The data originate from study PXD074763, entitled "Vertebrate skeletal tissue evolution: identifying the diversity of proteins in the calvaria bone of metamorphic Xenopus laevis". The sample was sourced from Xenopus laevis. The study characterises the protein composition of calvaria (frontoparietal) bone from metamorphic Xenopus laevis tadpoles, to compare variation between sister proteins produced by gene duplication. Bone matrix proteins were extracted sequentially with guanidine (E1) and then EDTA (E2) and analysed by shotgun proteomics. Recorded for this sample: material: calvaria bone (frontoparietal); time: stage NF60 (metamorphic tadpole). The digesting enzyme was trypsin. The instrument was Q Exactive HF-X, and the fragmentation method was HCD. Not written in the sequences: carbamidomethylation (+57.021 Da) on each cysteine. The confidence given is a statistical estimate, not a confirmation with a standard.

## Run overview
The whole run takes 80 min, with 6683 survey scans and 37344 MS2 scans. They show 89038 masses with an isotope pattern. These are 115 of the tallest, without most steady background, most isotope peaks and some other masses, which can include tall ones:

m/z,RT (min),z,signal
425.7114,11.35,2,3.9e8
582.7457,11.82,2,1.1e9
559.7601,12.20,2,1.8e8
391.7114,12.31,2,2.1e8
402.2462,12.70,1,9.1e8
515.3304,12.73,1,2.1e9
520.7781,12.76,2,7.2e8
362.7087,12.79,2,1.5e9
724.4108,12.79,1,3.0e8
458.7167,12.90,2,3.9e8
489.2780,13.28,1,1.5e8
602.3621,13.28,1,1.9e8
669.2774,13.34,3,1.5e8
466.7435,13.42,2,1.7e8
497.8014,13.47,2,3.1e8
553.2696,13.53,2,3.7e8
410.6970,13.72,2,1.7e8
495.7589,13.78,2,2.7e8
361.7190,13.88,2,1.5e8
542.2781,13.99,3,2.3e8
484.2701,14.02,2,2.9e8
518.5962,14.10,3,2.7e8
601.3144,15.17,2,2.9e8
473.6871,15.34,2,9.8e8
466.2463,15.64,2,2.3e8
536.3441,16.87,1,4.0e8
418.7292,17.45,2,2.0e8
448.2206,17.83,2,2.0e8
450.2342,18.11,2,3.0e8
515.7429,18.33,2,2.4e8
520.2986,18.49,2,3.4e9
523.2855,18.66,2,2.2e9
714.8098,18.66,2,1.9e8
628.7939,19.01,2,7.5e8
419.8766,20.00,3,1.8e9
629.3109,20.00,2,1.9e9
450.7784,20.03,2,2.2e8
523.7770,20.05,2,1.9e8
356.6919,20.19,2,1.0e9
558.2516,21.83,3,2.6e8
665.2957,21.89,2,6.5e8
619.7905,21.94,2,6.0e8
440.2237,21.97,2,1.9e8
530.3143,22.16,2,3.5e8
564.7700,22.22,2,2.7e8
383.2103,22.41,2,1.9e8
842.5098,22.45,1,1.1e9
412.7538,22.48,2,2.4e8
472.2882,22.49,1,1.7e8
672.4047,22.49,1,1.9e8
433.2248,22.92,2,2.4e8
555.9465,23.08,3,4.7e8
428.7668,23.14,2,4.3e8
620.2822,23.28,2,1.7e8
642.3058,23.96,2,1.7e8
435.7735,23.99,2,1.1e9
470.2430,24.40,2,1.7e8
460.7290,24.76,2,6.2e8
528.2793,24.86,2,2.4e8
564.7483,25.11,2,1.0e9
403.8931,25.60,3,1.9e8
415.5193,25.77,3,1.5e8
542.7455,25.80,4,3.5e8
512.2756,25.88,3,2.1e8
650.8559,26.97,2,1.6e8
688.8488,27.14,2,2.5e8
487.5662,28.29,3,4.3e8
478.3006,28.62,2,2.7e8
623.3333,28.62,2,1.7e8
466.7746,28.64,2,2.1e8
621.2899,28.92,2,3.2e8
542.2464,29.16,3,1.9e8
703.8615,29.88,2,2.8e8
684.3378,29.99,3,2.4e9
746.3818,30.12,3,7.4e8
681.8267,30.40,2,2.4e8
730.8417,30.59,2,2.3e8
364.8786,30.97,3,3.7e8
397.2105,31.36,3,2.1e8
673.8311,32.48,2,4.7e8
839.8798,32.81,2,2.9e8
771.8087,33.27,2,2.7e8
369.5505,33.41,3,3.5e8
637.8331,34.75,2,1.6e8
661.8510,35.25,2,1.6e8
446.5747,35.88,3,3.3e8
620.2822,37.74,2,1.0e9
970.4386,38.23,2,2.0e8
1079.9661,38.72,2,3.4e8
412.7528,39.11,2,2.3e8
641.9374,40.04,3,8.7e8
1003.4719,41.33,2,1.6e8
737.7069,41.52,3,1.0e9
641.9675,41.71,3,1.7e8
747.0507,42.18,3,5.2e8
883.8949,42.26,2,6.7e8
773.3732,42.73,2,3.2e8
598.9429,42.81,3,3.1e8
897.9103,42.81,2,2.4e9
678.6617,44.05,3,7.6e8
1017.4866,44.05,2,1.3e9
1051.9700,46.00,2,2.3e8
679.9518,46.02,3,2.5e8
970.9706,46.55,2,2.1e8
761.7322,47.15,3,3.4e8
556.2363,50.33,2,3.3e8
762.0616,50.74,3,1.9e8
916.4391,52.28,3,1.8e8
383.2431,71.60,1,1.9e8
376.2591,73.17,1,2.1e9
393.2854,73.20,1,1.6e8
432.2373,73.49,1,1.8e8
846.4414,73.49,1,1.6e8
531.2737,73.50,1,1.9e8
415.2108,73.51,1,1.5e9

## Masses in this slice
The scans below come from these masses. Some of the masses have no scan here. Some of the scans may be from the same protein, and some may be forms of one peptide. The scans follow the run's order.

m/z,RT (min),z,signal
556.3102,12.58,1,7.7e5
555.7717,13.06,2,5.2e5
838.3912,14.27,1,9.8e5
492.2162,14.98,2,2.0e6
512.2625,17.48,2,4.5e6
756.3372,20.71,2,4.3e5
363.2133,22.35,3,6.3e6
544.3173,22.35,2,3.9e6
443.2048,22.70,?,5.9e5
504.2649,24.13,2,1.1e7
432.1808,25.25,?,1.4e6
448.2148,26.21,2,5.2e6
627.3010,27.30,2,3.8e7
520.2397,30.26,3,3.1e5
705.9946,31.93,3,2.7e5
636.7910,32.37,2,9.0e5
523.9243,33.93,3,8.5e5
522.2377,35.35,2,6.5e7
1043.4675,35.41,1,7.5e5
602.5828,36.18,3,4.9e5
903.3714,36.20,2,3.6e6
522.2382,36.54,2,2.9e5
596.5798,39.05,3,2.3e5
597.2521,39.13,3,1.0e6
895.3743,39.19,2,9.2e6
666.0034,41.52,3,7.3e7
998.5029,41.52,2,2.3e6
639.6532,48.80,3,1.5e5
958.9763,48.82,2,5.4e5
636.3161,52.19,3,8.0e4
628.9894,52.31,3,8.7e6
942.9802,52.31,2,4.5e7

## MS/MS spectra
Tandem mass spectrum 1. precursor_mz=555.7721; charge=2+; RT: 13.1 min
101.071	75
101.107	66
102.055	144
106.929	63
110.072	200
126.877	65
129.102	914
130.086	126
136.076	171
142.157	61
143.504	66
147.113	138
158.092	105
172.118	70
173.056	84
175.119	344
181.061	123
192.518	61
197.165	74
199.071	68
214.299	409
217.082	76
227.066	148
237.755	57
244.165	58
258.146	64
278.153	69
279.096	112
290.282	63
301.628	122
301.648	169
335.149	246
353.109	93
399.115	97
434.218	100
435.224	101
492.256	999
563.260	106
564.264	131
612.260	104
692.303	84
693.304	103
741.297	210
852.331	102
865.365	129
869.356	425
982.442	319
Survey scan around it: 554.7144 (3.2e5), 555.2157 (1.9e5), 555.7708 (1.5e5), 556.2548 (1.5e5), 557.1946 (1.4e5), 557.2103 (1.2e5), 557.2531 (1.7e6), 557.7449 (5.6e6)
Annotation: 175.119 y1, 335.149 y2, 612.260 y4, 741.297 y5, 869.356 y6, 982.442 y7, 158.092 y1-NH3, 852.331 y6-NH3, 101.107 a1, 101.071 immonium Q, 102.055 immonium E, 136.076 immonium Y
Likeliest peptide: KLQENYCR
Match confidence: secure, 99%
Source protein: Prothrombin (f2.L, Q4QR53)

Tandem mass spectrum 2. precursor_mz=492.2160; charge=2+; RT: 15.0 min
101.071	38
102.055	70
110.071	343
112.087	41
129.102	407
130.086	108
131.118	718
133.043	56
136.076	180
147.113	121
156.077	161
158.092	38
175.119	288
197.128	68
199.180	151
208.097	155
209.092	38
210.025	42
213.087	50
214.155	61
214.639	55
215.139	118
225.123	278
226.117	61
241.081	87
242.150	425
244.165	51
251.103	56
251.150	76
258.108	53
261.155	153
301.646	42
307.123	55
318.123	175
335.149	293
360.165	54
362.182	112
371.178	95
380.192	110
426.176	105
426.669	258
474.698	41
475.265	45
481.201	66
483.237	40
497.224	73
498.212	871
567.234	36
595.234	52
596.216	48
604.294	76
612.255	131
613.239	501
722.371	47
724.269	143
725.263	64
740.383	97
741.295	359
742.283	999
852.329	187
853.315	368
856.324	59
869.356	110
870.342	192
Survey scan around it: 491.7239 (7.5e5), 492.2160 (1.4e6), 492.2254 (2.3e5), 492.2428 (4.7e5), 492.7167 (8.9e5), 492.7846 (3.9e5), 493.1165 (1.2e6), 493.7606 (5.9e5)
Annotation: 175.119 y1, 335.149 y2, 498.212 y3, 613.239 y4, 307.123 y4^2, 742.283 y5, 870.342 y6, 242.150 b2, 158.092 y1-NH3, 318.123 y2-NH3, 596.216 y4-NH3, 724.269 y5-H2O, 852.329 y6-H2O, 853.315 y6-NH3, 426.669 y6-H2O^2, 225.123 b2-NH3, 214.155 a2, 258.108 internal QE, 101.071 immonium Q, 102.055 immonium E, 112.087 immonium R-NH3, 133.043 immonium C(cam), 136.076 immonium Y
Likeliest peptide: LQEN[+0.9840]YCR
Match confidence: secure, 98%
Source protein: Prothrombin (f2.L, Q4QR53)

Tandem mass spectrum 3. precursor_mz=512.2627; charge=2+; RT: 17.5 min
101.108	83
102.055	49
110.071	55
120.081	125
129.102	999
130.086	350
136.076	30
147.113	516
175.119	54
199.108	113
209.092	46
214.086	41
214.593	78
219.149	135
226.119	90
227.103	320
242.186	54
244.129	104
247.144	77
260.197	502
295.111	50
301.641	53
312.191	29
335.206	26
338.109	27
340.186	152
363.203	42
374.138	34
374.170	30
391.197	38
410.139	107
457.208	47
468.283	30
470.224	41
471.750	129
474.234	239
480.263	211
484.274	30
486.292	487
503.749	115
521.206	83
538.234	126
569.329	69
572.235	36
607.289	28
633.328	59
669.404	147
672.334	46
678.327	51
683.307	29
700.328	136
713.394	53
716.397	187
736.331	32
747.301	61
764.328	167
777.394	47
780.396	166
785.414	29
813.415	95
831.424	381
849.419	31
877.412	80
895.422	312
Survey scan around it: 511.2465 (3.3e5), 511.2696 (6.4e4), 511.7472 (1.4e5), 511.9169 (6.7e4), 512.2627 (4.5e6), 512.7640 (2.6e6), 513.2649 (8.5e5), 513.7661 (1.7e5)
Annotation: 147.113 y1, 260.197 y2, 486.292 y4, 633.328 y5, 780.396 y6, 895.422 y7, 244.129 b2, 391.197 b3, 538.234 b4, 764.328 b6, 877.412 b7, 129.102 y1-H2O, 130.086 y1-NH3, 242.186 y2-H2O, 468.283 y4-H2O, 569.329 y5-CH4SO, 716.397 y6-CH4SO, 831.424 y7-CH4SO, 226.119 b2-H2O, 227.103 b2-NH3, 374.170 b3-NH3, 474.234 b4-CH4SO, 521.206 b4-NH3, 700.328 b6-CH4SO, 747.301 b6-NH3, 813.415 b7-CH4SO, 101.108 a1, 363.203 a3, 736.331 a6, 849.419 a7, 480.263 p-CH4SO^2, 503.749 p-NH3^2, 295.111 internal FM[+15.9949], 340.186 internal PEI, 374.138 internal M[+15.9949]PE, 410.139 internal DFM[+15.9949], 102.055 immonium E, 120.081 immonium F
Likeliest peptide: KDFM[+15.9949]PEIK
Match confidence: secure, 99%
Source protein: Prothrombin (f2.L, Q4QR53)

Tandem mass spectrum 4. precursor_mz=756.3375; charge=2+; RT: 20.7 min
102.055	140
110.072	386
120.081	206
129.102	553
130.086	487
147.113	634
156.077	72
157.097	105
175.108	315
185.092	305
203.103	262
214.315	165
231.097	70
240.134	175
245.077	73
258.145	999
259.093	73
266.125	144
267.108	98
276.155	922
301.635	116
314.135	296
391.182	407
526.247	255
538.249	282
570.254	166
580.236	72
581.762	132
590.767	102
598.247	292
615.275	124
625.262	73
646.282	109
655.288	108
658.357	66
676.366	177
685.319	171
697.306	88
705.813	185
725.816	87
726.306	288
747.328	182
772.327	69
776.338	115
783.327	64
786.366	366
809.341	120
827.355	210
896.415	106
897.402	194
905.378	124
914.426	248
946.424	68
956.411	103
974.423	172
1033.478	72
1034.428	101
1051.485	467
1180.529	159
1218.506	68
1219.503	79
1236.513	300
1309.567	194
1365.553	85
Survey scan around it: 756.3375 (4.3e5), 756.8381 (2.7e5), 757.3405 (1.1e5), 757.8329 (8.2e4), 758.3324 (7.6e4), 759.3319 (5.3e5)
Annotation: 147.113 y1, 276.155 y2, 391.182 y3, 538.249 y4, 685.319 y5, 786.366 y6, 914.426 y7, 1051.485 y8, 526.247 y8^2, 1180.529 y9, 590.767 y9^2, 1309.567 y10, 655.288 y10^2, 705.813 y11^2, 203.103 b2, 598.247 b5, 726.306 b6, 827.355 b7, 974.423 b8, 1236.513 b10, 1365.553 b11, 129.102 y1-H2O, 130.086 y1-NH3, 258.145 y2-H2O, 896.415 y7-H2O, 897.402 y7-NH3, 1033.478 y8-H2O, 581.762 y9-H2O^2, 646.282 y10-H2O^2, 185.092 b2-H2O, 314.135 b3-H2O, 580.236 b5-H2O, 809.341 b7-H2O, 956.411 b8-H2O, 1218.506 b10-H2O, 175.108 a2, 570.254 a5, 946.424 a8, 747.328 p-H2O^2, 231.097 internal TE, 245.077 internal DE, 259.093 internal EE, 266.125 internal HQ, 267.108 internal EH, 102.055 immonium E, 110.072 immonium H, 120.081 immonium F, 1219.503 b10-H2O M+1
Likeliest peptide: TTEEHQTFFDEK
Match confidence: secure, 99%
Source protein: Prothrombin (f2.L, Q4QR53)

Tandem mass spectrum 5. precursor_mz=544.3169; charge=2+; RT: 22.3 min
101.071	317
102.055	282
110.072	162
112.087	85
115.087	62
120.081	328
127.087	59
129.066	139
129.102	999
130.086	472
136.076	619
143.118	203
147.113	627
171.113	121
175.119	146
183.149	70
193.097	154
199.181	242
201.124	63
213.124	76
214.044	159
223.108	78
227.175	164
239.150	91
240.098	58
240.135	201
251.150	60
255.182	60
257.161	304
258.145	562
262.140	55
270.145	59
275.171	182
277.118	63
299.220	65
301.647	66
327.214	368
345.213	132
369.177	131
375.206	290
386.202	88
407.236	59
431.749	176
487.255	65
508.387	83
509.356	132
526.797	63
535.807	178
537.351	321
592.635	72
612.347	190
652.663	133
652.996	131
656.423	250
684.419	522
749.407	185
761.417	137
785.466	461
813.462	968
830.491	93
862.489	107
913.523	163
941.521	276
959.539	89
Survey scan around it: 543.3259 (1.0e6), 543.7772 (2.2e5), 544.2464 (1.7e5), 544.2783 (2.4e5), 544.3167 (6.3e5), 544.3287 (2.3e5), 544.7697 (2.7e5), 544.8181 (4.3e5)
Annotation: 147.113 y1, 275.171 y2, 761.417 y6, 171.113 b2, 327.214 b3, 537.351 b5, 684.419 b6, 813.462 b7, 407.236 b7^2, 941.521 b8, 129.102 y1-H2O, 130.086 y1-NH3, 257.161 y2-H2O, 258.145 y2-NH3, 386.202 y3-H2O, 143.118 a2, 299.220 a3, 509.356 a5, 656.423 a6, 785.466 a7, 913.523 a8, 535.807 p-NH3^2, 277.118 internal FE, 487.255 internal PLFE, 101.071 immonium Q, 102.055 immonium E, 112.087 immonium R-NH3, 120.081 immonium F
Likeliest peptide: GLRPLFEQK
Match confidence: secure, 99%
Source protein: Prothrombin (f2.L, Q4QR53)

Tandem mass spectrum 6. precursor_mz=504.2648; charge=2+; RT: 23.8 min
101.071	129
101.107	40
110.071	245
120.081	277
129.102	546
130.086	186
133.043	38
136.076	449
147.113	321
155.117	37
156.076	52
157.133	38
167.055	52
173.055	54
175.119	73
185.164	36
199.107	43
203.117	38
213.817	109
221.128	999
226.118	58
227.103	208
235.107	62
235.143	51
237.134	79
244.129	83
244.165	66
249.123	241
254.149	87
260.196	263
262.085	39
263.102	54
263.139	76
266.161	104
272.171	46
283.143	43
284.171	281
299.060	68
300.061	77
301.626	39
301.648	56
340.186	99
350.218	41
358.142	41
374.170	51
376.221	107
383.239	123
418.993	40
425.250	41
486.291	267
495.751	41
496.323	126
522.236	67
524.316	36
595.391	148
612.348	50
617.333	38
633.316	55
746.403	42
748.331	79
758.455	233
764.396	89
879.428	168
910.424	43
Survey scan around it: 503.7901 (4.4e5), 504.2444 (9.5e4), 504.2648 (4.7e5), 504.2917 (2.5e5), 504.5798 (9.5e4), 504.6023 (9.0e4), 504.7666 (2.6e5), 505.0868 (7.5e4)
Compared with scan 3, the neutral mass is about 16.00 Da lighter. The peaks in common include that scan's b2, y1, y2 and y4. Shifted by that mass: that scan's b4 to 522.236, b6 to 748.331, y5 to 617.333, y6 to 764.396, y7 to 879.428.
Annotation: 147.113 y1, 260.196 y2, 486.291 y4, 617.333 y5, 764.396 y6, 879.428 y7, 244.129 b2, 522.236 b4, 748.331 b6, 129.102 y1-H2O, 130.086 y1-NH3, 226.118 b2-H2O, 227.103 b2-NH3, 374.170 b3-NH3, 101.107 a1, 495.751 p-NH3^2, 340.186 internal PEI, 358.142 internal MPE, 120.081 immonium F
Likeliest peptide: KDFMPEIK
Match confidence: secure, 99%
Source protein: Prothrombin (f2.L, Q4QR53)

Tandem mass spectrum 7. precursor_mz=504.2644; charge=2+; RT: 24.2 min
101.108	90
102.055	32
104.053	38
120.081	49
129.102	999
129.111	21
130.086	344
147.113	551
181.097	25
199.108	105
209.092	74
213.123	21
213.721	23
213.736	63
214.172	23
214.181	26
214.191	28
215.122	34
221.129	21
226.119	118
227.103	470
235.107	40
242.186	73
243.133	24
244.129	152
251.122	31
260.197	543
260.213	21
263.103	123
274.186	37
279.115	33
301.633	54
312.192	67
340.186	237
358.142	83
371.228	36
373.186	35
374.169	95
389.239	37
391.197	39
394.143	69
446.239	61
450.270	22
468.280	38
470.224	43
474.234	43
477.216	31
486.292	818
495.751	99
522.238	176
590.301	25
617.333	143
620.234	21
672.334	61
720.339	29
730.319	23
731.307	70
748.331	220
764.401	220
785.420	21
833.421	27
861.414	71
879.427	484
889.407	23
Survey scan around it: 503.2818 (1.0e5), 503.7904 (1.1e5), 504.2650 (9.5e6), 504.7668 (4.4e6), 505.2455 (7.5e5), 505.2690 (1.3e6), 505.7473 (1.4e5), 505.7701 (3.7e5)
The same precursor as scan 6 and at about the same time. Recurring here: scan 6's b4, b6, y1, y2, y4, y5, y6 and y7.
Annotation: 147.113 y1, 260.197 y2, 389.239 y3, 486.292 y4, 617.333 y5, 764.401 y6, 879.427 y7, 244.129 b2, 391.197 b3, 522.238 b4, 748.331 b6, 861.414 b7, 129.102 y1-H2O, 130.086 y1-NH3, 242.186 y2-H2O, 371.228 y3-H2O, 468.280 y4-H2O, 226.119 b2-H2O, 227.103 b2-NH3, 373.186 b3-H2O, 374.169 b3-NH3, 301.633 b5-NH3^2, 730.319 b6-H2O, 731.307 b6-NH3, 101.108 a1, 720.339 a6, 833.421 a7, 495.751 p-NH3^2, 235.107 internal DF-CO, 243.133 internal EI, 251.122 internal FM-CO, 263.103 internal DF, 279.115 internal FM, 340.186 internal PEI, 358.142 internal MPE, 394.143 internal DFM, 102.055 immonium E, 104.053 immonium M, 120.081 immonium F
Likeliest peptide: KDFMPEIK
Match confidence: secure, 99%
Source protein: Prothrombin (f2.L, Q4QR53)

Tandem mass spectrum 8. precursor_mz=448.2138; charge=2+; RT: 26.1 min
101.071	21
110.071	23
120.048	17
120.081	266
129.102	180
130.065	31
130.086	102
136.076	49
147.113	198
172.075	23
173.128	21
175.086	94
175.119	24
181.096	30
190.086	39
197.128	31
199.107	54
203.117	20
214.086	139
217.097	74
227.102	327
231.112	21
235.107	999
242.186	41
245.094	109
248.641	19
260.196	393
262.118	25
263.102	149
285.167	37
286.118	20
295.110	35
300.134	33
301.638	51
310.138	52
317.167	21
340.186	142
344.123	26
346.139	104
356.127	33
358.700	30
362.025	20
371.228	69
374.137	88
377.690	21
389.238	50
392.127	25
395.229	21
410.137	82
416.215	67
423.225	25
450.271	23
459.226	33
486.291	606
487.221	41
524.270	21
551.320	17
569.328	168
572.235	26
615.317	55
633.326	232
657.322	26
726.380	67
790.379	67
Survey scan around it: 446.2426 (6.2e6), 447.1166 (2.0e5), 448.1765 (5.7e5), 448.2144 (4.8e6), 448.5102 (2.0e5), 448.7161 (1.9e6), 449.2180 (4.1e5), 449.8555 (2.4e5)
Compared with scan 3, this peptide measures about 128.10 Da lighter. The peaks in common include that scan's y1, y2, y4 and y5. Moved by the same mass: that scan's b3 to 263.102 (b2 here), b4 to 410.137 (b3 here).
Annotation: 147.113 y1, 260.196 y2, 389.238 y3, 486.291 y4, 633.326 y5, 317.167 y5^2, 263.102 b2, 410.137 b3, 129.102 y1-H2O, 130.086 y1-NH3, 242.186 y2-H2O, 371.228 y3-H2O, 569.328 y5-CH4SO, 615.317 y5-H2O, 285.167 y5-CH4SO^2, 245.094 b2-H2O, 346.139 b3-CH4SO, 392.127 b3-H2O, 572.235 b5-CH4SO, 235.107 a2, 416.215 p-CH4SO^2, 199.107 internal PE-CO, 227.102 internal PE, 295.110 internal FM[+15.9949], 340.186 internal PEI, 356.127 internal M[+15.9949]PE-H2O, 374.137 internal M[+15.9949]PE, 487.221 internal M[+15.9949]PEI, 120.081 immonium F
Likeliest peptide: DFM[+15.9949]PEIK
Match confidence: secure, 98%
Source protein: Prothrombin (f2.L, Q4QR53)

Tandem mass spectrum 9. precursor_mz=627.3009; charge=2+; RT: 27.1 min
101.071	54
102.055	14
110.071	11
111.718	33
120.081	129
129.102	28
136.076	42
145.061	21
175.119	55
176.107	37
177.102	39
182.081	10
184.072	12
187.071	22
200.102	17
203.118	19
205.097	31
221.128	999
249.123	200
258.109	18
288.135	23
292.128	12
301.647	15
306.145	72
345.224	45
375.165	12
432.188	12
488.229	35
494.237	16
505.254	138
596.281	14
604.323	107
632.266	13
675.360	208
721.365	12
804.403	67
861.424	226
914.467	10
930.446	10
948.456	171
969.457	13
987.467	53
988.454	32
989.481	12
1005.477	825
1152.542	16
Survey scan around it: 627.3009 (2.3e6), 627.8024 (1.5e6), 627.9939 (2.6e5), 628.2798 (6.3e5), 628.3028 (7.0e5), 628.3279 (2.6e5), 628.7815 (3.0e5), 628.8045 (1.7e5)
Annotation: 175.119 y1, 345.224 y3, 505.254 y4, 604.323 y5, 675.360 y6, 804.403 y7, 861.424 y8, 948.456 y9, 1005.477 y10, 1152.542 y11, 249.123 b2, 306.145 b3, 488.229 y4-NH3, 930.446 y9-H2O, 987.467 y10-H2O, 988.454 y10-NH3, 494.237 y10-H2O^2, 288.135 b3-H2O, 375.165 b4-H2O, 432.188 b5-H2O, 632.266 b7-H2O, 221.128 a2, 145.061 internal GS, 177.102 internal FG-CO, 187.071 internal GE, 205.097 internal FG, 258.109 internal GEA, 292.128 internal FGS, 102.055 immonium E, 120.081 immonium F
Likeliest peptide: TFGSGEAVCGLR
Match confidence: secure, 99%
Source protein: Prothrombin (f2.L, Q4QR53)

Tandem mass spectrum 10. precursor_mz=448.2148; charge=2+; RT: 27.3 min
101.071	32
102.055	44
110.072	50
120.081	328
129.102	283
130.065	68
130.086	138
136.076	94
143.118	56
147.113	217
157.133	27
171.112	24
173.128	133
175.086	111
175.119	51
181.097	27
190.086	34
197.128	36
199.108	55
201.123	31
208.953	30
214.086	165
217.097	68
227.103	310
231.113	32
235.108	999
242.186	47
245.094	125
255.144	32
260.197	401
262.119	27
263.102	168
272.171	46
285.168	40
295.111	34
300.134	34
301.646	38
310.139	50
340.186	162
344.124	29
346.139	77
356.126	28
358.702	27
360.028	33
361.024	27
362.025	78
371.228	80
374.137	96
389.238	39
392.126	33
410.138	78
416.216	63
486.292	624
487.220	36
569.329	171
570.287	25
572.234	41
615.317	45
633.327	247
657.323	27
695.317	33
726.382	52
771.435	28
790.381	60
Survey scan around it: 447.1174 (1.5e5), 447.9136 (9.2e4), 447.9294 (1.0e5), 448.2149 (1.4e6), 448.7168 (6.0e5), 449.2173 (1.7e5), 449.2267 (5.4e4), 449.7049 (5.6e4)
The same precursor as scan 8. Recurring here: that scan's b2, b3, y1, y2, y3, y4 and y5.
Annotation: 147.113 y1, 260.197 y2, 389.238 y3, 486.292 y4, 633.327 y5, 263.102 b2, 410.138 b3, 129.102 y1-H2O, 130.086 y1-NH3, 242.186 y2-H2O, 371.228 y3-H2O, 569.329 y5-CH4SO, 615.317 y5-H2O, 245.094 b2-H2O, 346.139 b3-CH4SO, 392.126 b3-H2O, 572.234 b5-CH4SO, 235.108 a2, 416.216 p-CH4SO^2, 199.108 internal PE-CO, 227.103 internal PE, 295.111 internal FM[+15.9949], 340.186 internal PEI, 356.126 internal M[+15.9949]PE-H2O, 374.137 internal M[+15.9949]PE, 487.220 internal M[+15.9949]PEI, 102.055 immonium E, 120.081 immonium F
Likeliest peptide: DFM[+15.9949]PEIK
Match confidence: secure, 99%
Source protein: Prothrombin (f2.L, Q4QR53)

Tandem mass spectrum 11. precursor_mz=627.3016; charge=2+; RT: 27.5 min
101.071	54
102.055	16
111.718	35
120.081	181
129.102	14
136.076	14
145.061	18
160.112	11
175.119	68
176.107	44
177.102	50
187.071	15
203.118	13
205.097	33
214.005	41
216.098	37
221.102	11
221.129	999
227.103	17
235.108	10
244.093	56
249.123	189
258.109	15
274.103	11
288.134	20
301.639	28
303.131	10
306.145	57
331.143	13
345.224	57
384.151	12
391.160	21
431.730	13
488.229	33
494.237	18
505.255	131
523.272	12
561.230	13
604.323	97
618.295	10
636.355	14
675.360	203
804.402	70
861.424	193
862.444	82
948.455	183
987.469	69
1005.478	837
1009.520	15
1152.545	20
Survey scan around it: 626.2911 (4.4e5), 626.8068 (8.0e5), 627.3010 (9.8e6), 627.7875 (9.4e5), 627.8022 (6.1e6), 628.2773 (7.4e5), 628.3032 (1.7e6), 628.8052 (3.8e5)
Same precursor as scan 9 and at about the same time. Recurring here: that scan's y4, y5, y6, y7, y8, y9, y10 and y11.
Annotation: 175.119 y1, 345.224 y3, 505.255 y4, 604.323 y5, 675.360 y6, 804.402 y7, 861.424 y8, 948.455 y9, 1005.478 y10, 1152.545 y11, 249.123 b2, 306.145 b3, 488.229 y4-NH3, 987.469 y10-H2O, 494.237 y10-H2O^2, 288.134 b3-H2O, 561.230 b6-H2O, 221.129 a2, 618.295 p-H2O^2, 145.061 internal GS, 177.102 internal FG-CO, 187.071 internal GE, 205.097 internal FG, 258.109 internal GEA, 274.103 internal SGE, 331.143 internal AVC, 102.055 immonium E, 120.081 immonium F
Likeliest peptide: TFGSGEAVCGLR
Match confidence: secure, 99%
Source protein: Prothrombin (f2.L, Q4QR53)

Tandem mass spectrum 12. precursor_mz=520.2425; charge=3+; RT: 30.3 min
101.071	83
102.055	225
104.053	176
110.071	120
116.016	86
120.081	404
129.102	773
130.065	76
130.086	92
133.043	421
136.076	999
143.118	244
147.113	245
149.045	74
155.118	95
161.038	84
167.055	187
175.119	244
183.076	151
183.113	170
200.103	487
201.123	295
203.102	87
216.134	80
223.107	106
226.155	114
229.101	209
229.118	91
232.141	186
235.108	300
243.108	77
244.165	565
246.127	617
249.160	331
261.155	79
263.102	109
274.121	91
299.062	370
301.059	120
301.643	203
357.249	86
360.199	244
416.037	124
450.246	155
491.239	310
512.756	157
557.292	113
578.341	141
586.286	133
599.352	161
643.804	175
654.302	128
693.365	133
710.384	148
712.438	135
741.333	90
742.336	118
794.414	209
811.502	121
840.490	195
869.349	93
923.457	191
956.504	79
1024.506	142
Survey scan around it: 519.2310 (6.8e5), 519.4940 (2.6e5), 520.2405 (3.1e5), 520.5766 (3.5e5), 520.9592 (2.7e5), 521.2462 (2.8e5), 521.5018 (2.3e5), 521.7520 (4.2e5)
Annotation: 175.119 y1, 232.141 y2, 360.199 y3, 491.239 y4, 654.302 y5, 741.333 y6, 557.292 b5, 742.336 y12-NH3^2, 101.071 immonium Q, 102.055 immonium E, 104.053 immonium M, 136.076 immonium Y
Likeliest peptide: GEKELMESYMQGR as its M+1 isotope
Match confidence: probable, 90%
Source protein: Prothrombin (f2.L, Q4QR53)

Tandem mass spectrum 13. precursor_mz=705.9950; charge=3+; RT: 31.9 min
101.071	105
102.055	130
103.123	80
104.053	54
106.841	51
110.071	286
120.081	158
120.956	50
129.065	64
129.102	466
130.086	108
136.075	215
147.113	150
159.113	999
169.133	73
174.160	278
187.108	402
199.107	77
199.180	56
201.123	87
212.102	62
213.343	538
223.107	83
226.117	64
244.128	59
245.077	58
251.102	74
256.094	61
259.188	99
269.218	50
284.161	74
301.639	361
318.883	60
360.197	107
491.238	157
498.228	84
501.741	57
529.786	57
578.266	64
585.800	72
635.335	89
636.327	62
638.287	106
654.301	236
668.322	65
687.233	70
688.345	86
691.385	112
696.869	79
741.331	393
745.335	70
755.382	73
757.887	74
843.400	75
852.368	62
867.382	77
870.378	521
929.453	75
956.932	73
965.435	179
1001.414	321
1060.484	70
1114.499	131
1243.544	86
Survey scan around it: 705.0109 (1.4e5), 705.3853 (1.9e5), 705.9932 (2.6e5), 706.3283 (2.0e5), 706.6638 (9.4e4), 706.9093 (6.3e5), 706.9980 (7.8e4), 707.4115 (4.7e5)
Annotation: 360.197 y3, 491.238 y4, 654.301 y5, 741.331 y6, 870.378 y7, 1001.414 y8, 1114.499 y9, 1243.544 y10, 843.400 y14^2, 965.435 y16^2, 187.108 b2, 745.335 b7, 501.741 b9^2, 852.368 y7-H2O, 956.932 y16-NH3^2, 159.113 a2, 223.107 internal SY-CO, 244.128 internal DK, 245.077 internal ED, 251.102 internal SY, 101.071 immonium Q, 102.055 immonium E, 104.053 immonium M, 136.075 immonium Y
Likeliest peptide: SVEDKGEKELMESYMQGR
Match confidence: secure, 99%
Source protein: Prothrombin (f2.L, Q4QR53)

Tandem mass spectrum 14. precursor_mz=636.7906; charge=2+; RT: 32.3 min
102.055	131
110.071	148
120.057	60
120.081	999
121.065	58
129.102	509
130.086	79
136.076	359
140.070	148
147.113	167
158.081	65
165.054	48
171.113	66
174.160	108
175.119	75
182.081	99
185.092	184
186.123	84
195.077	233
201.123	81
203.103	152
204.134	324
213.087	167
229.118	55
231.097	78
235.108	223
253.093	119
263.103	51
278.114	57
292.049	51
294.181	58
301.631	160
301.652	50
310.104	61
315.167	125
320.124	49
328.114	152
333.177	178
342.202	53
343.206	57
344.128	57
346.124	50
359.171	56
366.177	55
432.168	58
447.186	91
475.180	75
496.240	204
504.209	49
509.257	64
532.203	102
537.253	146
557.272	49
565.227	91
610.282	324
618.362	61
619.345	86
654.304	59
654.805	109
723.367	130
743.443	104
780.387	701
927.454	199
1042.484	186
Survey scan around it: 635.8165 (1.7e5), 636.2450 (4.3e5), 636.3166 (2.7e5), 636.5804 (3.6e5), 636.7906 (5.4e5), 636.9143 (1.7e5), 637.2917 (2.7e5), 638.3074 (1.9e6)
Annotation: 147.113 y1, 204.134 y2, 333.177 y3, 496.240 y4, 610.282 y5, 723.367 y6, 780.387 y7, 927.454 y8, 1042.484 y9, 231.097 b2, 346.124 b3, 129.102 y1-H2O, 130.086 y1-NH3, 186.123 y2-H2O, 315.167 y3-H2O, 213.087 b2-H2O, 328.114 b3-H2O, 475.180 b4-H2O, 532.203 b5-H2O, 102.055 a1, 203.103 a2, 171.113 internal GL, 235.108 internal DF-CO, 263.103 internal DF, 278.114 internal NY, 320.124 internal DFG, 120.081 immonium F, 136.076 immonium Y
Likeliest peptide: ETDFGLNYEGK
Match confidence: secure, 99%
Source protein: Prothrombin (f2.L, Q4QR53)

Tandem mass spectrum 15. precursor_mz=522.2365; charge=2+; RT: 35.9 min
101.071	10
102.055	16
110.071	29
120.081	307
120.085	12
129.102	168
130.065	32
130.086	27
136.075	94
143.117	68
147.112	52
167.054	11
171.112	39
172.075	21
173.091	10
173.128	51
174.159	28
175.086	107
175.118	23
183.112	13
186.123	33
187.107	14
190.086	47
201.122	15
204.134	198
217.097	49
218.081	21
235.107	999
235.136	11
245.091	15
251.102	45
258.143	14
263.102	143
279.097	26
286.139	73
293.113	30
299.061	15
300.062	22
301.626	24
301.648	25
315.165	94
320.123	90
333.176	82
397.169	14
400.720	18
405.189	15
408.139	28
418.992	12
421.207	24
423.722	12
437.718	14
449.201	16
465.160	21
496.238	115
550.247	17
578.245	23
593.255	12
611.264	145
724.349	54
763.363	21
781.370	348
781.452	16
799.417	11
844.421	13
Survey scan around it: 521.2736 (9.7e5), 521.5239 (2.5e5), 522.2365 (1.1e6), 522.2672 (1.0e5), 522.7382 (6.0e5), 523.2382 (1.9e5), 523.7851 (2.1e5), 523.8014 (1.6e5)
Annotation: 147.112 y1, 204.134 y2, 333.176 y3, 496.238 y4, 611.264 y5, 724.349 y6, 781.370 y7, 263.102 b2, 320.123 b3, 129.102 y1-H2O, 130.086 y1-NH3, 186.123 y2-H2O, 187.107 y2-NH3, 315.165 y3-H2O, 593.255 y5-H2O, 763.363 y7-H2O, 245.091 b2-H2O, 235.107 a2, 143.117 internal GL-CO, 171.112 internal GL, 251.102 internal DY-CO, 279.097 internal DY, 286.139 internal GLD, 293.113 internal YE, 408.139 internal DYE, 449.201 internal GLDY, 465.160 internal DYEG, 102.055 immonium E, 120.081 immonium F, 136.075 immonium Y
Likeliest peptide: DFGLDYEGK
Match confidence: secure, 99%
Source protein: Prothrombin (f2.L, Q4QR53) (or a close relative)

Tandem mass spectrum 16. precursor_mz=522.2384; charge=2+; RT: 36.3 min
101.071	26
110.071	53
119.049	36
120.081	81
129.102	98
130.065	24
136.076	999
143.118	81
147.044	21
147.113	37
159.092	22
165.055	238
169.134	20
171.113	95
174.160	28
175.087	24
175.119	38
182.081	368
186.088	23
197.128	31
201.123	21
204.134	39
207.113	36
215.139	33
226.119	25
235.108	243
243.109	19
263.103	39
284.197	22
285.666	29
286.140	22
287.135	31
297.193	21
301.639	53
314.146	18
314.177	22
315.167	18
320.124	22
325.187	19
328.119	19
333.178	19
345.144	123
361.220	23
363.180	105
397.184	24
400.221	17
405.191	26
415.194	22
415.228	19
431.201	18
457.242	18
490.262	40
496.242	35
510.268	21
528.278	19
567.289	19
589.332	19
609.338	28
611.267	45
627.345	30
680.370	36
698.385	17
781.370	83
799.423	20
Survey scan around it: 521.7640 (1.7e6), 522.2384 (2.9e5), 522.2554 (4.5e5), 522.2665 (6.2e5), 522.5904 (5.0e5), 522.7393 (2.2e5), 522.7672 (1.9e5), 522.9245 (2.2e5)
Same precursor as scan 15 and at about the same time. The peaks in common include that scan's b2, b3, y1, y2, y3, y4, y5 and y7.
Annotation: 147.113 y1, 204.134 y2, 333.178 y3, 496.242 y4, 611.267 y5, 781.370 y7, 263.103 b2, 320.124 b3, 129.102 y1-H2O, 315.167 y3-H2O, 415.194 b4-H2O, 235.108 a2, 143.118 internal GL-CO, 171.113 internal GL, 286.140 internal GLD, 120.081 immonium F, 136.076 immonium Y
Likeliest peptide: DFGLDYEGK
Match confidence: secure, 99%
Source protein: Prothrombin (f2.L, Q4QR53) (or a close relative)

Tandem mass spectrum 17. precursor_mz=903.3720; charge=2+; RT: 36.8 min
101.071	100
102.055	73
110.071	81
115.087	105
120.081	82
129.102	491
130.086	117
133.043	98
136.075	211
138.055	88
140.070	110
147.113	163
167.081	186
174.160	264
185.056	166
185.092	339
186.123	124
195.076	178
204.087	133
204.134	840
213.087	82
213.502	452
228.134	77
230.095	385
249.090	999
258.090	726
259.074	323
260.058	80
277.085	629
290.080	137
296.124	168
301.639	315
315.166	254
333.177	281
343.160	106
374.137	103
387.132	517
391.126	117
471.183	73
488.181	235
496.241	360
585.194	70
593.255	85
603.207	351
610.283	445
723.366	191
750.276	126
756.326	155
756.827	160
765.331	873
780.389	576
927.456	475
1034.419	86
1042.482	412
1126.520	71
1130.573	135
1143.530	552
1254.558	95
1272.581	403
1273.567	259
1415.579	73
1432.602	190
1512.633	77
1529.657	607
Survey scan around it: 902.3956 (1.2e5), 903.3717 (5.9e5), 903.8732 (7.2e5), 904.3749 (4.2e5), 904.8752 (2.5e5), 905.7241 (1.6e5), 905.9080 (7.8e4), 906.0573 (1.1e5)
Relative to scan 14, the neutral mass is about 533.16 Da heavier. Shared peaks include scan 14's y2, y3, y4, y5, y6, y7, y8 and y9.
Annotation: 147.113 y1, 204.134 y2, 333.177 y3, 496.241 y4, 610.283 y5, 723.366 y6, 780.389 y7, 927.456 y8, 1042.482 y9, 1143.530 y10, 1272.581 y11, 1432.602 y12, 1529.657 y13, 765.331 y13^2, 277.085 b2, 374.137 b3, 129.102 y1-H2O, 130.086 y1-NH3, 186.123 y2-H2O, 315.166 y3-H2O, 593.255 y5-NH3, 1254.558 y11-H2O, 1415.579 y12-NH3, 1512.633 y13-NH3, 756.326 y13-H2O^2, 213.087 b2-CH4SO, 259.074 b2-H2O, 249.090 a2, 228.134 internal LN, 230.095 internal PC-CO, 258.090 internal PC, 290.080 internal CE, 387.132 internal EPC, 391.126 internal CET, 488.181 internal PCET, 603.207 internal PCETD, 750.276 internal PCETDF, 102.055 immonium E, 120.081 immonium F, 133.043 immonium C(cam), 136.075 immonium Y, 756.827 y13-H2O^2 M+1
Likeliest peptide: M[+15.9949]EPCETDFGLNYEGK
Match confidence: secure, 99%
Source protein: Prothrombin (f2.L, Q4QR53)

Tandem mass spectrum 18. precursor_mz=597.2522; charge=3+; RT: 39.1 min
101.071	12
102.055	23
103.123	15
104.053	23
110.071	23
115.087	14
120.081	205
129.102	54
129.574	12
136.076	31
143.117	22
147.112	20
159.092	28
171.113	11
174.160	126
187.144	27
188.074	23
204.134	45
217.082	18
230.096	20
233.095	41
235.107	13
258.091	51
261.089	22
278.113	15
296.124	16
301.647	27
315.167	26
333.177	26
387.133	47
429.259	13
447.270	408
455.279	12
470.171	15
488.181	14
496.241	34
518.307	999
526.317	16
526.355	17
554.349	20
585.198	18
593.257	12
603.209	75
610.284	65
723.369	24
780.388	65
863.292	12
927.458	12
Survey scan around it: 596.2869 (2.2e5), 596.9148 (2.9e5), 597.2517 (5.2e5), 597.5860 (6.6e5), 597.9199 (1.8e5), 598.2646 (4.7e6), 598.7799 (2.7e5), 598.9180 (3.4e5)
Relative to scan 17, the neutral mass is about 15.99 Da lighter. Recurring here: that scan's y1, y2, y3, y4, y5, y6, y7 and y8. Shifted by that mass: scan 17's b2 to 261.089.
Annotation: 147.112 y1, 204.134 y2, 333.177 y3, 496.241 y4, 610.284 y5, 723.369 y6, 780.388 y7, 927.458 y8, 261.089 b2, 863.292 b7, 129.102 y1-H2O, 315.167 y3-H2O, 593.257 y5-NH3, 233.095 a2, 387.133 internal EPC, 488.181 internal PCET, 603.209 internal PCETD, 102.055 immonium E, 104.053 immonium M, 120.081 immonium F, 136.076 immonium Y
Likeliest peptide: MEPCETDFGLNYEGK
Match confidence: secure, 99%
Source protein: Prothrombin (f2.L, Q4QR53)

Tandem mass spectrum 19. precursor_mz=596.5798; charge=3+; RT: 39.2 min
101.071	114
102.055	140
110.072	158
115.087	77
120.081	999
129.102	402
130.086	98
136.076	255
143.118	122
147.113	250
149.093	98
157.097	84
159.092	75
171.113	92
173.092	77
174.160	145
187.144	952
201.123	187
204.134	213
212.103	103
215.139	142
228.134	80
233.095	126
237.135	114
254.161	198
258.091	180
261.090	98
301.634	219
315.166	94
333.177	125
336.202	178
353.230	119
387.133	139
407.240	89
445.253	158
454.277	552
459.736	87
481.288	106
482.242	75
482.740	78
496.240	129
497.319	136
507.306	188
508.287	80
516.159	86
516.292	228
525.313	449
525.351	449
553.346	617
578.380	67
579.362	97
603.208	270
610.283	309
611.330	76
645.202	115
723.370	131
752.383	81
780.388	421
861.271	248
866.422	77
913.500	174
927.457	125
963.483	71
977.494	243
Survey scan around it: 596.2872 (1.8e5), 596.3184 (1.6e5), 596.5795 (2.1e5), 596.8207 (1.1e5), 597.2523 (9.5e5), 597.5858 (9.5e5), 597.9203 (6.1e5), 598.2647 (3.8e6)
Annotation: 147.113 y1, 204.134 y2, 333.177 y3, 496.240 y4, 610.283 y5, 723.370 y6, 780.388 y7, 927.457 y8, 516.159 b4, 645.202 b5, 861.271 b7, 129.102 y1-H2O, 130.086 y1-NH3, 315.166 y3-H2O, 387.133 internal PCE, 603.208 internal PCETD, 102.055 immonium E, 120.081 immonium F, 136.076 immonium Y
Likeliest peptide: M[+15.9949]E[-18.0106]PCETDFGLNYEGK
Match confidence: uncertain, 45%
Other contenders: M[+15.9949]EPCE[-18.0106]TDFGLNYEGK (outside chance, 15%); ME[-18.0106]P[+15.9949]CETDFGLNYEGK (outside chance, 15%); M[+15.9949]EPCETD[-18.0106]FGLNYEGK (outside chance, 5%)
The doubt is over which residue is modified.
Source protein: Prothrombin (f2.L, Q4QR53)

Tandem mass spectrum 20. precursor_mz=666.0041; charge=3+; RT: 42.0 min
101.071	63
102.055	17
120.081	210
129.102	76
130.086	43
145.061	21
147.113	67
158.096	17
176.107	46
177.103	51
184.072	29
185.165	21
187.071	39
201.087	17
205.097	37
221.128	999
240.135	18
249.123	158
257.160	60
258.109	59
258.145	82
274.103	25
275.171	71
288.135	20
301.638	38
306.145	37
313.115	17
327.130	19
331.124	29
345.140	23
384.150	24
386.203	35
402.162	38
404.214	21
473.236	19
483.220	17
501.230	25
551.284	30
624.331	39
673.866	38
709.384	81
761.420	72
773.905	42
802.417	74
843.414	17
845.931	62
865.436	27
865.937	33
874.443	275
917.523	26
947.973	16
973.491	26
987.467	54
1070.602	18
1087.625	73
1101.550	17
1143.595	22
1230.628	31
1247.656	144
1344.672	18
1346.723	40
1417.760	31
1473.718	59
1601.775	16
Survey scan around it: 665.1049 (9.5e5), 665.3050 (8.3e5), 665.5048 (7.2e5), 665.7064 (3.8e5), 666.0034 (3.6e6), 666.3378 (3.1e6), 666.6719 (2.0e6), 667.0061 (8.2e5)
Relative to scan 11, this peptide measures about 742.40 Da heavier. Recurring here: scan 11's b2 and b3. Moved by the same mass: that scan's y1 to 917.523 (y7 here), y3 to 1087.625 (y9 here), y4 to 1247.656 (y10 here), y5 to 1346.723 (y11 here), y6 to 1417.760 (y12 here).
Annotation: 147.113 y1, 275.171 y2, 404.214 y3, 551.284 y4, 761.420 y6, 917.523 y7, 1087.625 y9, 1247.656 y10, 624.331 y10^2, 1346.723 y11, 673.866 y11^2, 1417.760 y12, 709.384 y12^2, 773.905 y13^2, 802.417 y14^2, 845.931 y15^2, 874.443 y16^2, 947.973 y17^2, 249.123 b2, 306.145 b3, 129.102 y1-H2O, 130.086 y1-NH3, 257.160 y2-H2O, 258.145 y2-NH3, 386.203 y3-H2O, 1070.602 y9-NH3, 1230.628 y10-NH3, 865.436 y16-H2O^2, 865.937 y16-NH3^2, 288.135 b3-H2O, 221.128 a2, 145.061 internal GS, 177.103 internal FG-CO, 187.071 internal GE, 201.087 internal EA, 205.097 internal FG, 258.109 internal EQ, 274.103 internal SGE, 331.124 internal GSGE, 345.140 internal SGEA, 101.071 immonium Q, 102.055 immonium E, 120.081 immonium F
Likeliest peptide: TFGSGEAVCGLRPLFEQK
Match confidence: secure, 99%
Source protein: Prothrombin (f2.L, Q4QR53)

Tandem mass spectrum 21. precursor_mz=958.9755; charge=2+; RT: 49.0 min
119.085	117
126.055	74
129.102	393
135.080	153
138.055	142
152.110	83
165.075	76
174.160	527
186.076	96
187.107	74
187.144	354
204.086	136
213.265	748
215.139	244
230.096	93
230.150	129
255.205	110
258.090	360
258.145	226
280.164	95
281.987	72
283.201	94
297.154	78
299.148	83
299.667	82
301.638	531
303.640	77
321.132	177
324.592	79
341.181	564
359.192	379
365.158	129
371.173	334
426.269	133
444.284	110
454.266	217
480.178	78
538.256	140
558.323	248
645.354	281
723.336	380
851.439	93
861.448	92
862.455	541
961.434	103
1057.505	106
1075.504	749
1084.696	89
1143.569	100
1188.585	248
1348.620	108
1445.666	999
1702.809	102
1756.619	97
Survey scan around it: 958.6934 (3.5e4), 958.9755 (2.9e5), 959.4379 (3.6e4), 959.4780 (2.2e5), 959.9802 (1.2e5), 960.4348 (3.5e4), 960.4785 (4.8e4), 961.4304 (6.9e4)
Annotation: 558.323 y5, 645.354 y6, 1075.504 y9, 538.256 y9^2, 1188.585 y10, 1348.620 y11, 1445.666 y12, 723.336 y12^2, 1702.809 y15, 215.139 b2, 359.192 b4, 129.102 y1-H2O, 258.145 y2-NH3, 341.181 b4-H2O, 454.266 b5-H2O, 187.144 a2, 187.107 internal SV, 230.096 internal PC-CO, 258.090 internal PC, 371.173 internal LPC
Likeliest peptide: TISGLPCLPW[+31.9898]DSPSVQK
Match confidence: probable, 85%
Source protein: Prothrombin (f2.L, Q4QR53)

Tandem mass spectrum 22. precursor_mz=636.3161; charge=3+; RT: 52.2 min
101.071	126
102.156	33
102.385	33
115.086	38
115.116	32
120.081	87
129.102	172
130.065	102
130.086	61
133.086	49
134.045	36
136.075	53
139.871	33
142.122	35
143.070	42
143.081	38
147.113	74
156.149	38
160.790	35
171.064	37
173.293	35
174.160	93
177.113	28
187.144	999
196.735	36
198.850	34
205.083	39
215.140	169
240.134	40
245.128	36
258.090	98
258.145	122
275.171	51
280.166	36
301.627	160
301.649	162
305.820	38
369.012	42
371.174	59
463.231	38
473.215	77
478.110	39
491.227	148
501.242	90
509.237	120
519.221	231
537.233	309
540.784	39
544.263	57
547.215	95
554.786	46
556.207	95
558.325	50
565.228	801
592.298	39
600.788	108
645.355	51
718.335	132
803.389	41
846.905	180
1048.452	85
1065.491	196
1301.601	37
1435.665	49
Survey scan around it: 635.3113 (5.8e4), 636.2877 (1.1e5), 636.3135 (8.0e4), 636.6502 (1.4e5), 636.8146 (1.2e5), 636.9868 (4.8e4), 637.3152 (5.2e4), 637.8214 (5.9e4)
Relative to scan 21, this peptide measures about 10.01 Da lighter. Recurring here: scan 21's b2, y5 and y6. Moved by the same mass, divided by the ion's charge: that scan's y9 to 1065.491, y12 to 1435.665, y12^2 to 718.335.
Annotation: 147.113 y1, 275.171 y2, 558.325 y5, 645.355 y6, 1065.491 y9, 1435.665 y12, 718.335 y12^2, 803.389 y14^2, 846.905 y15^2, 215.140 b2, 129.102 y1-H2O, 130.086 y1-NH3, 258.145 y2-NH3, 187.144 a2, 371.174 internal LPC, 101.071 immonium Q
Likeliest peptide: TISGLPCLPWDSPSVQK with a sodium ion in place of a proton (+21.982 Da) (unlocalised)
Match confidence: probable, 90%
Source protein: Prothrombin (f2.L, Q4QR53)

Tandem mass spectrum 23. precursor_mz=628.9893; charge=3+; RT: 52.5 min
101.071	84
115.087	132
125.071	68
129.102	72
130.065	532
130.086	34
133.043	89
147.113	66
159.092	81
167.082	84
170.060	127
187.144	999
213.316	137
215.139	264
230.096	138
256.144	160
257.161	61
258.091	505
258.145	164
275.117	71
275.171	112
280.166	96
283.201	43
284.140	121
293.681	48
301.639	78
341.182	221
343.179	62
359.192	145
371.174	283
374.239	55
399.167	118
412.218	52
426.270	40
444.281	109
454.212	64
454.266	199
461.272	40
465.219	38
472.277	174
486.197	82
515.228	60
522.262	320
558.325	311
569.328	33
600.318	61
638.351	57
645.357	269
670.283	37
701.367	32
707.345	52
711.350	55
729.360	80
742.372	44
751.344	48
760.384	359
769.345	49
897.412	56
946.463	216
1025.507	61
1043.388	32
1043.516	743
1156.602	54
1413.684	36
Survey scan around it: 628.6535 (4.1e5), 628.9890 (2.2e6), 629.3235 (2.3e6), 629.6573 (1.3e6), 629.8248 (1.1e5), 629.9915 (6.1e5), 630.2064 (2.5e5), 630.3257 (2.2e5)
Compared with scan 22, the neutral mass is about 21.98 Da lighter. Recurring here: that scan's b2, y1, y2, y5 and y6. Moved by the same mass, divided by the ion's charge: that scan's y9 to 1043.516, y12 to 1413.684, y12^2 to 707.345.
Annotation: 147.113 y1, 275.171 y2, 374.239 y3, 461.272 y4, 558.325 y5, 645.357 y6, 760.384 y7, 946.463 y8, 1043.516 y9, 522.262 y9^2, 1156.602 y10, 1413.684 y12, 707.345 y12^2, 215.139 b2, 359.192 b4, 472.277 b5, 569.328 b6, 729.360 b7, 129.102 y1-H2O, 130.086 y1-NH3, 257.161 y2-H2O, 258.145 y2-NH3, 742.372 y7-H2O, 465.219 y8-NH3^2, 1025.507 y9-H2O, 341.182 b4-H2O, 454.266 b5-H2O, 711.350 b7-H2O, 187.144 a2, 444.281 a5, 701.367 a7, 230.096 internal PC-CO, 256.144 internal PW-CO, 258.091 internal PC, 284.140 internal PW, 371.174 internal LPC, 399.167 internal PWD, 412.218 internal PSVQ, 486.197 internal PWDS, 670.283 internal PWDSPS, 101.071 immonium Q, 133.043 immonium C(cam), 159.092 immonium W
Likeliest peptide: TISGLPCLPWDSPSVQK
Match confidence: secure, 99%
Source protein: Prothrombin (f2.L, Q4QR53)

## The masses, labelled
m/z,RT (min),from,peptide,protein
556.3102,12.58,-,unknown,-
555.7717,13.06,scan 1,KLQENYCR,f2.L
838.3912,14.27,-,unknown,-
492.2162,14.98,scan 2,LQEN[+0.9840]YCR,f2.L
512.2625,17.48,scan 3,KDFM[+15.9949]PEIK,f2.L
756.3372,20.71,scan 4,TTEEHQTFFDEK,f2.L
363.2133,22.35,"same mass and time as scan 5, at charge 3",GLRPLFEQK,f2.L
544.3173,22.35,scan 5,GLRPLFEQK,f2.L
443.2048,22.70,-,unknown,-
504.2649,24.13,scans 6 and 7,KDFMPEIK,f2.L
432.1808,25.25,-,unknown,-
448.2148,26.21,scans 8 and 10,DFM[+15.9949]PEIK,f2.L
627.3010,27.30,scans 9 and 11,TFGSGEAVCGLR,f2.L
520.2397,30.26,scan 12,GEKELMESYMQGR as its M+1 isotope,f2.L
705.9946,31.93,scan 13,SVEDKGEKELMESYMQGR,f2.L
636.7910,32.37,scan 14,ETDFGLNYEGK,f2.L
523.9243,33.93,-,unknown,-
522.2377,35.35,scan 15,DFGLDYEGK,f2.L (or a close relative)
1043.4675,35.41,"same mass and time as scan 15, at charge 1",DFGLDYEGK,f2.L (or a close relative)
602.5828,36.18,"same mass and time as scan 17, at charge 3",M[+15.9949]EPCETDFGLNYEGK,f2.L
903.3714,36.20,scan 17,M[+15.9949]EPCETDFGLNYEGK,f2.L
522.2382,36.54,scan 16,DFGLDYEGK,f2.L (or a close relative)
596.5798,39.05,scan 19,M[+15.9949]E[-18.0106]PCETDFGLNYEGK (site uncertain),f2.L
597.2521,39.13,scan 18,MEPCETDFGLNYEGK,f2.L
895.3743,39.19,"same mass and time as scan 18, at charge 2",MEPCETDFGLNYEGK,f2.L
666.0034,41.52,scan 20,TFGSGEAVCGLRPLFEQK,f2.L
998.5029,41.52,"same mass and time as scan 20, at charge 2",TFGSGEAVCGLRPLFEQK,f2.L
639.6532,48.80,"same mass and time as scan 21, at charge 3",TISGLPCLPW[+31.9898]DSPSVQK,f2.L
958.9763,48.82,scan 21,TISGLPCLPW[+31.9898]DSPSVQK,f2.L
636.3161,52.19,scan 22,"TISGLPCLPWDSPSVQK and a sodium ion in place of a proton (+21.982 Da), position not fixed by the fragments",f2.L
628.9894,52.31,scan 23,TISGLPCLPWDSPSVQK,f2.L
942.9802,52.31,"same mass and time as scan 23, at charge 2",TISGLPCLPWDSPSVQK,f2.L

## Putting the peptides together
- Scans 1, 2, 3, 4, 5, 6, 7, 8, 9, 10, 11, 12, 13, 14, 15, 16, 17, 18, 19, 20, 21, 22 and 23: 14 peptides of Prothrombin (f2.L, Q4QR53). These scans cover residues 204-218, 222-238, 242-256 and 301-348 of its 607 residues. 1 of the peptides could also come from a close relative.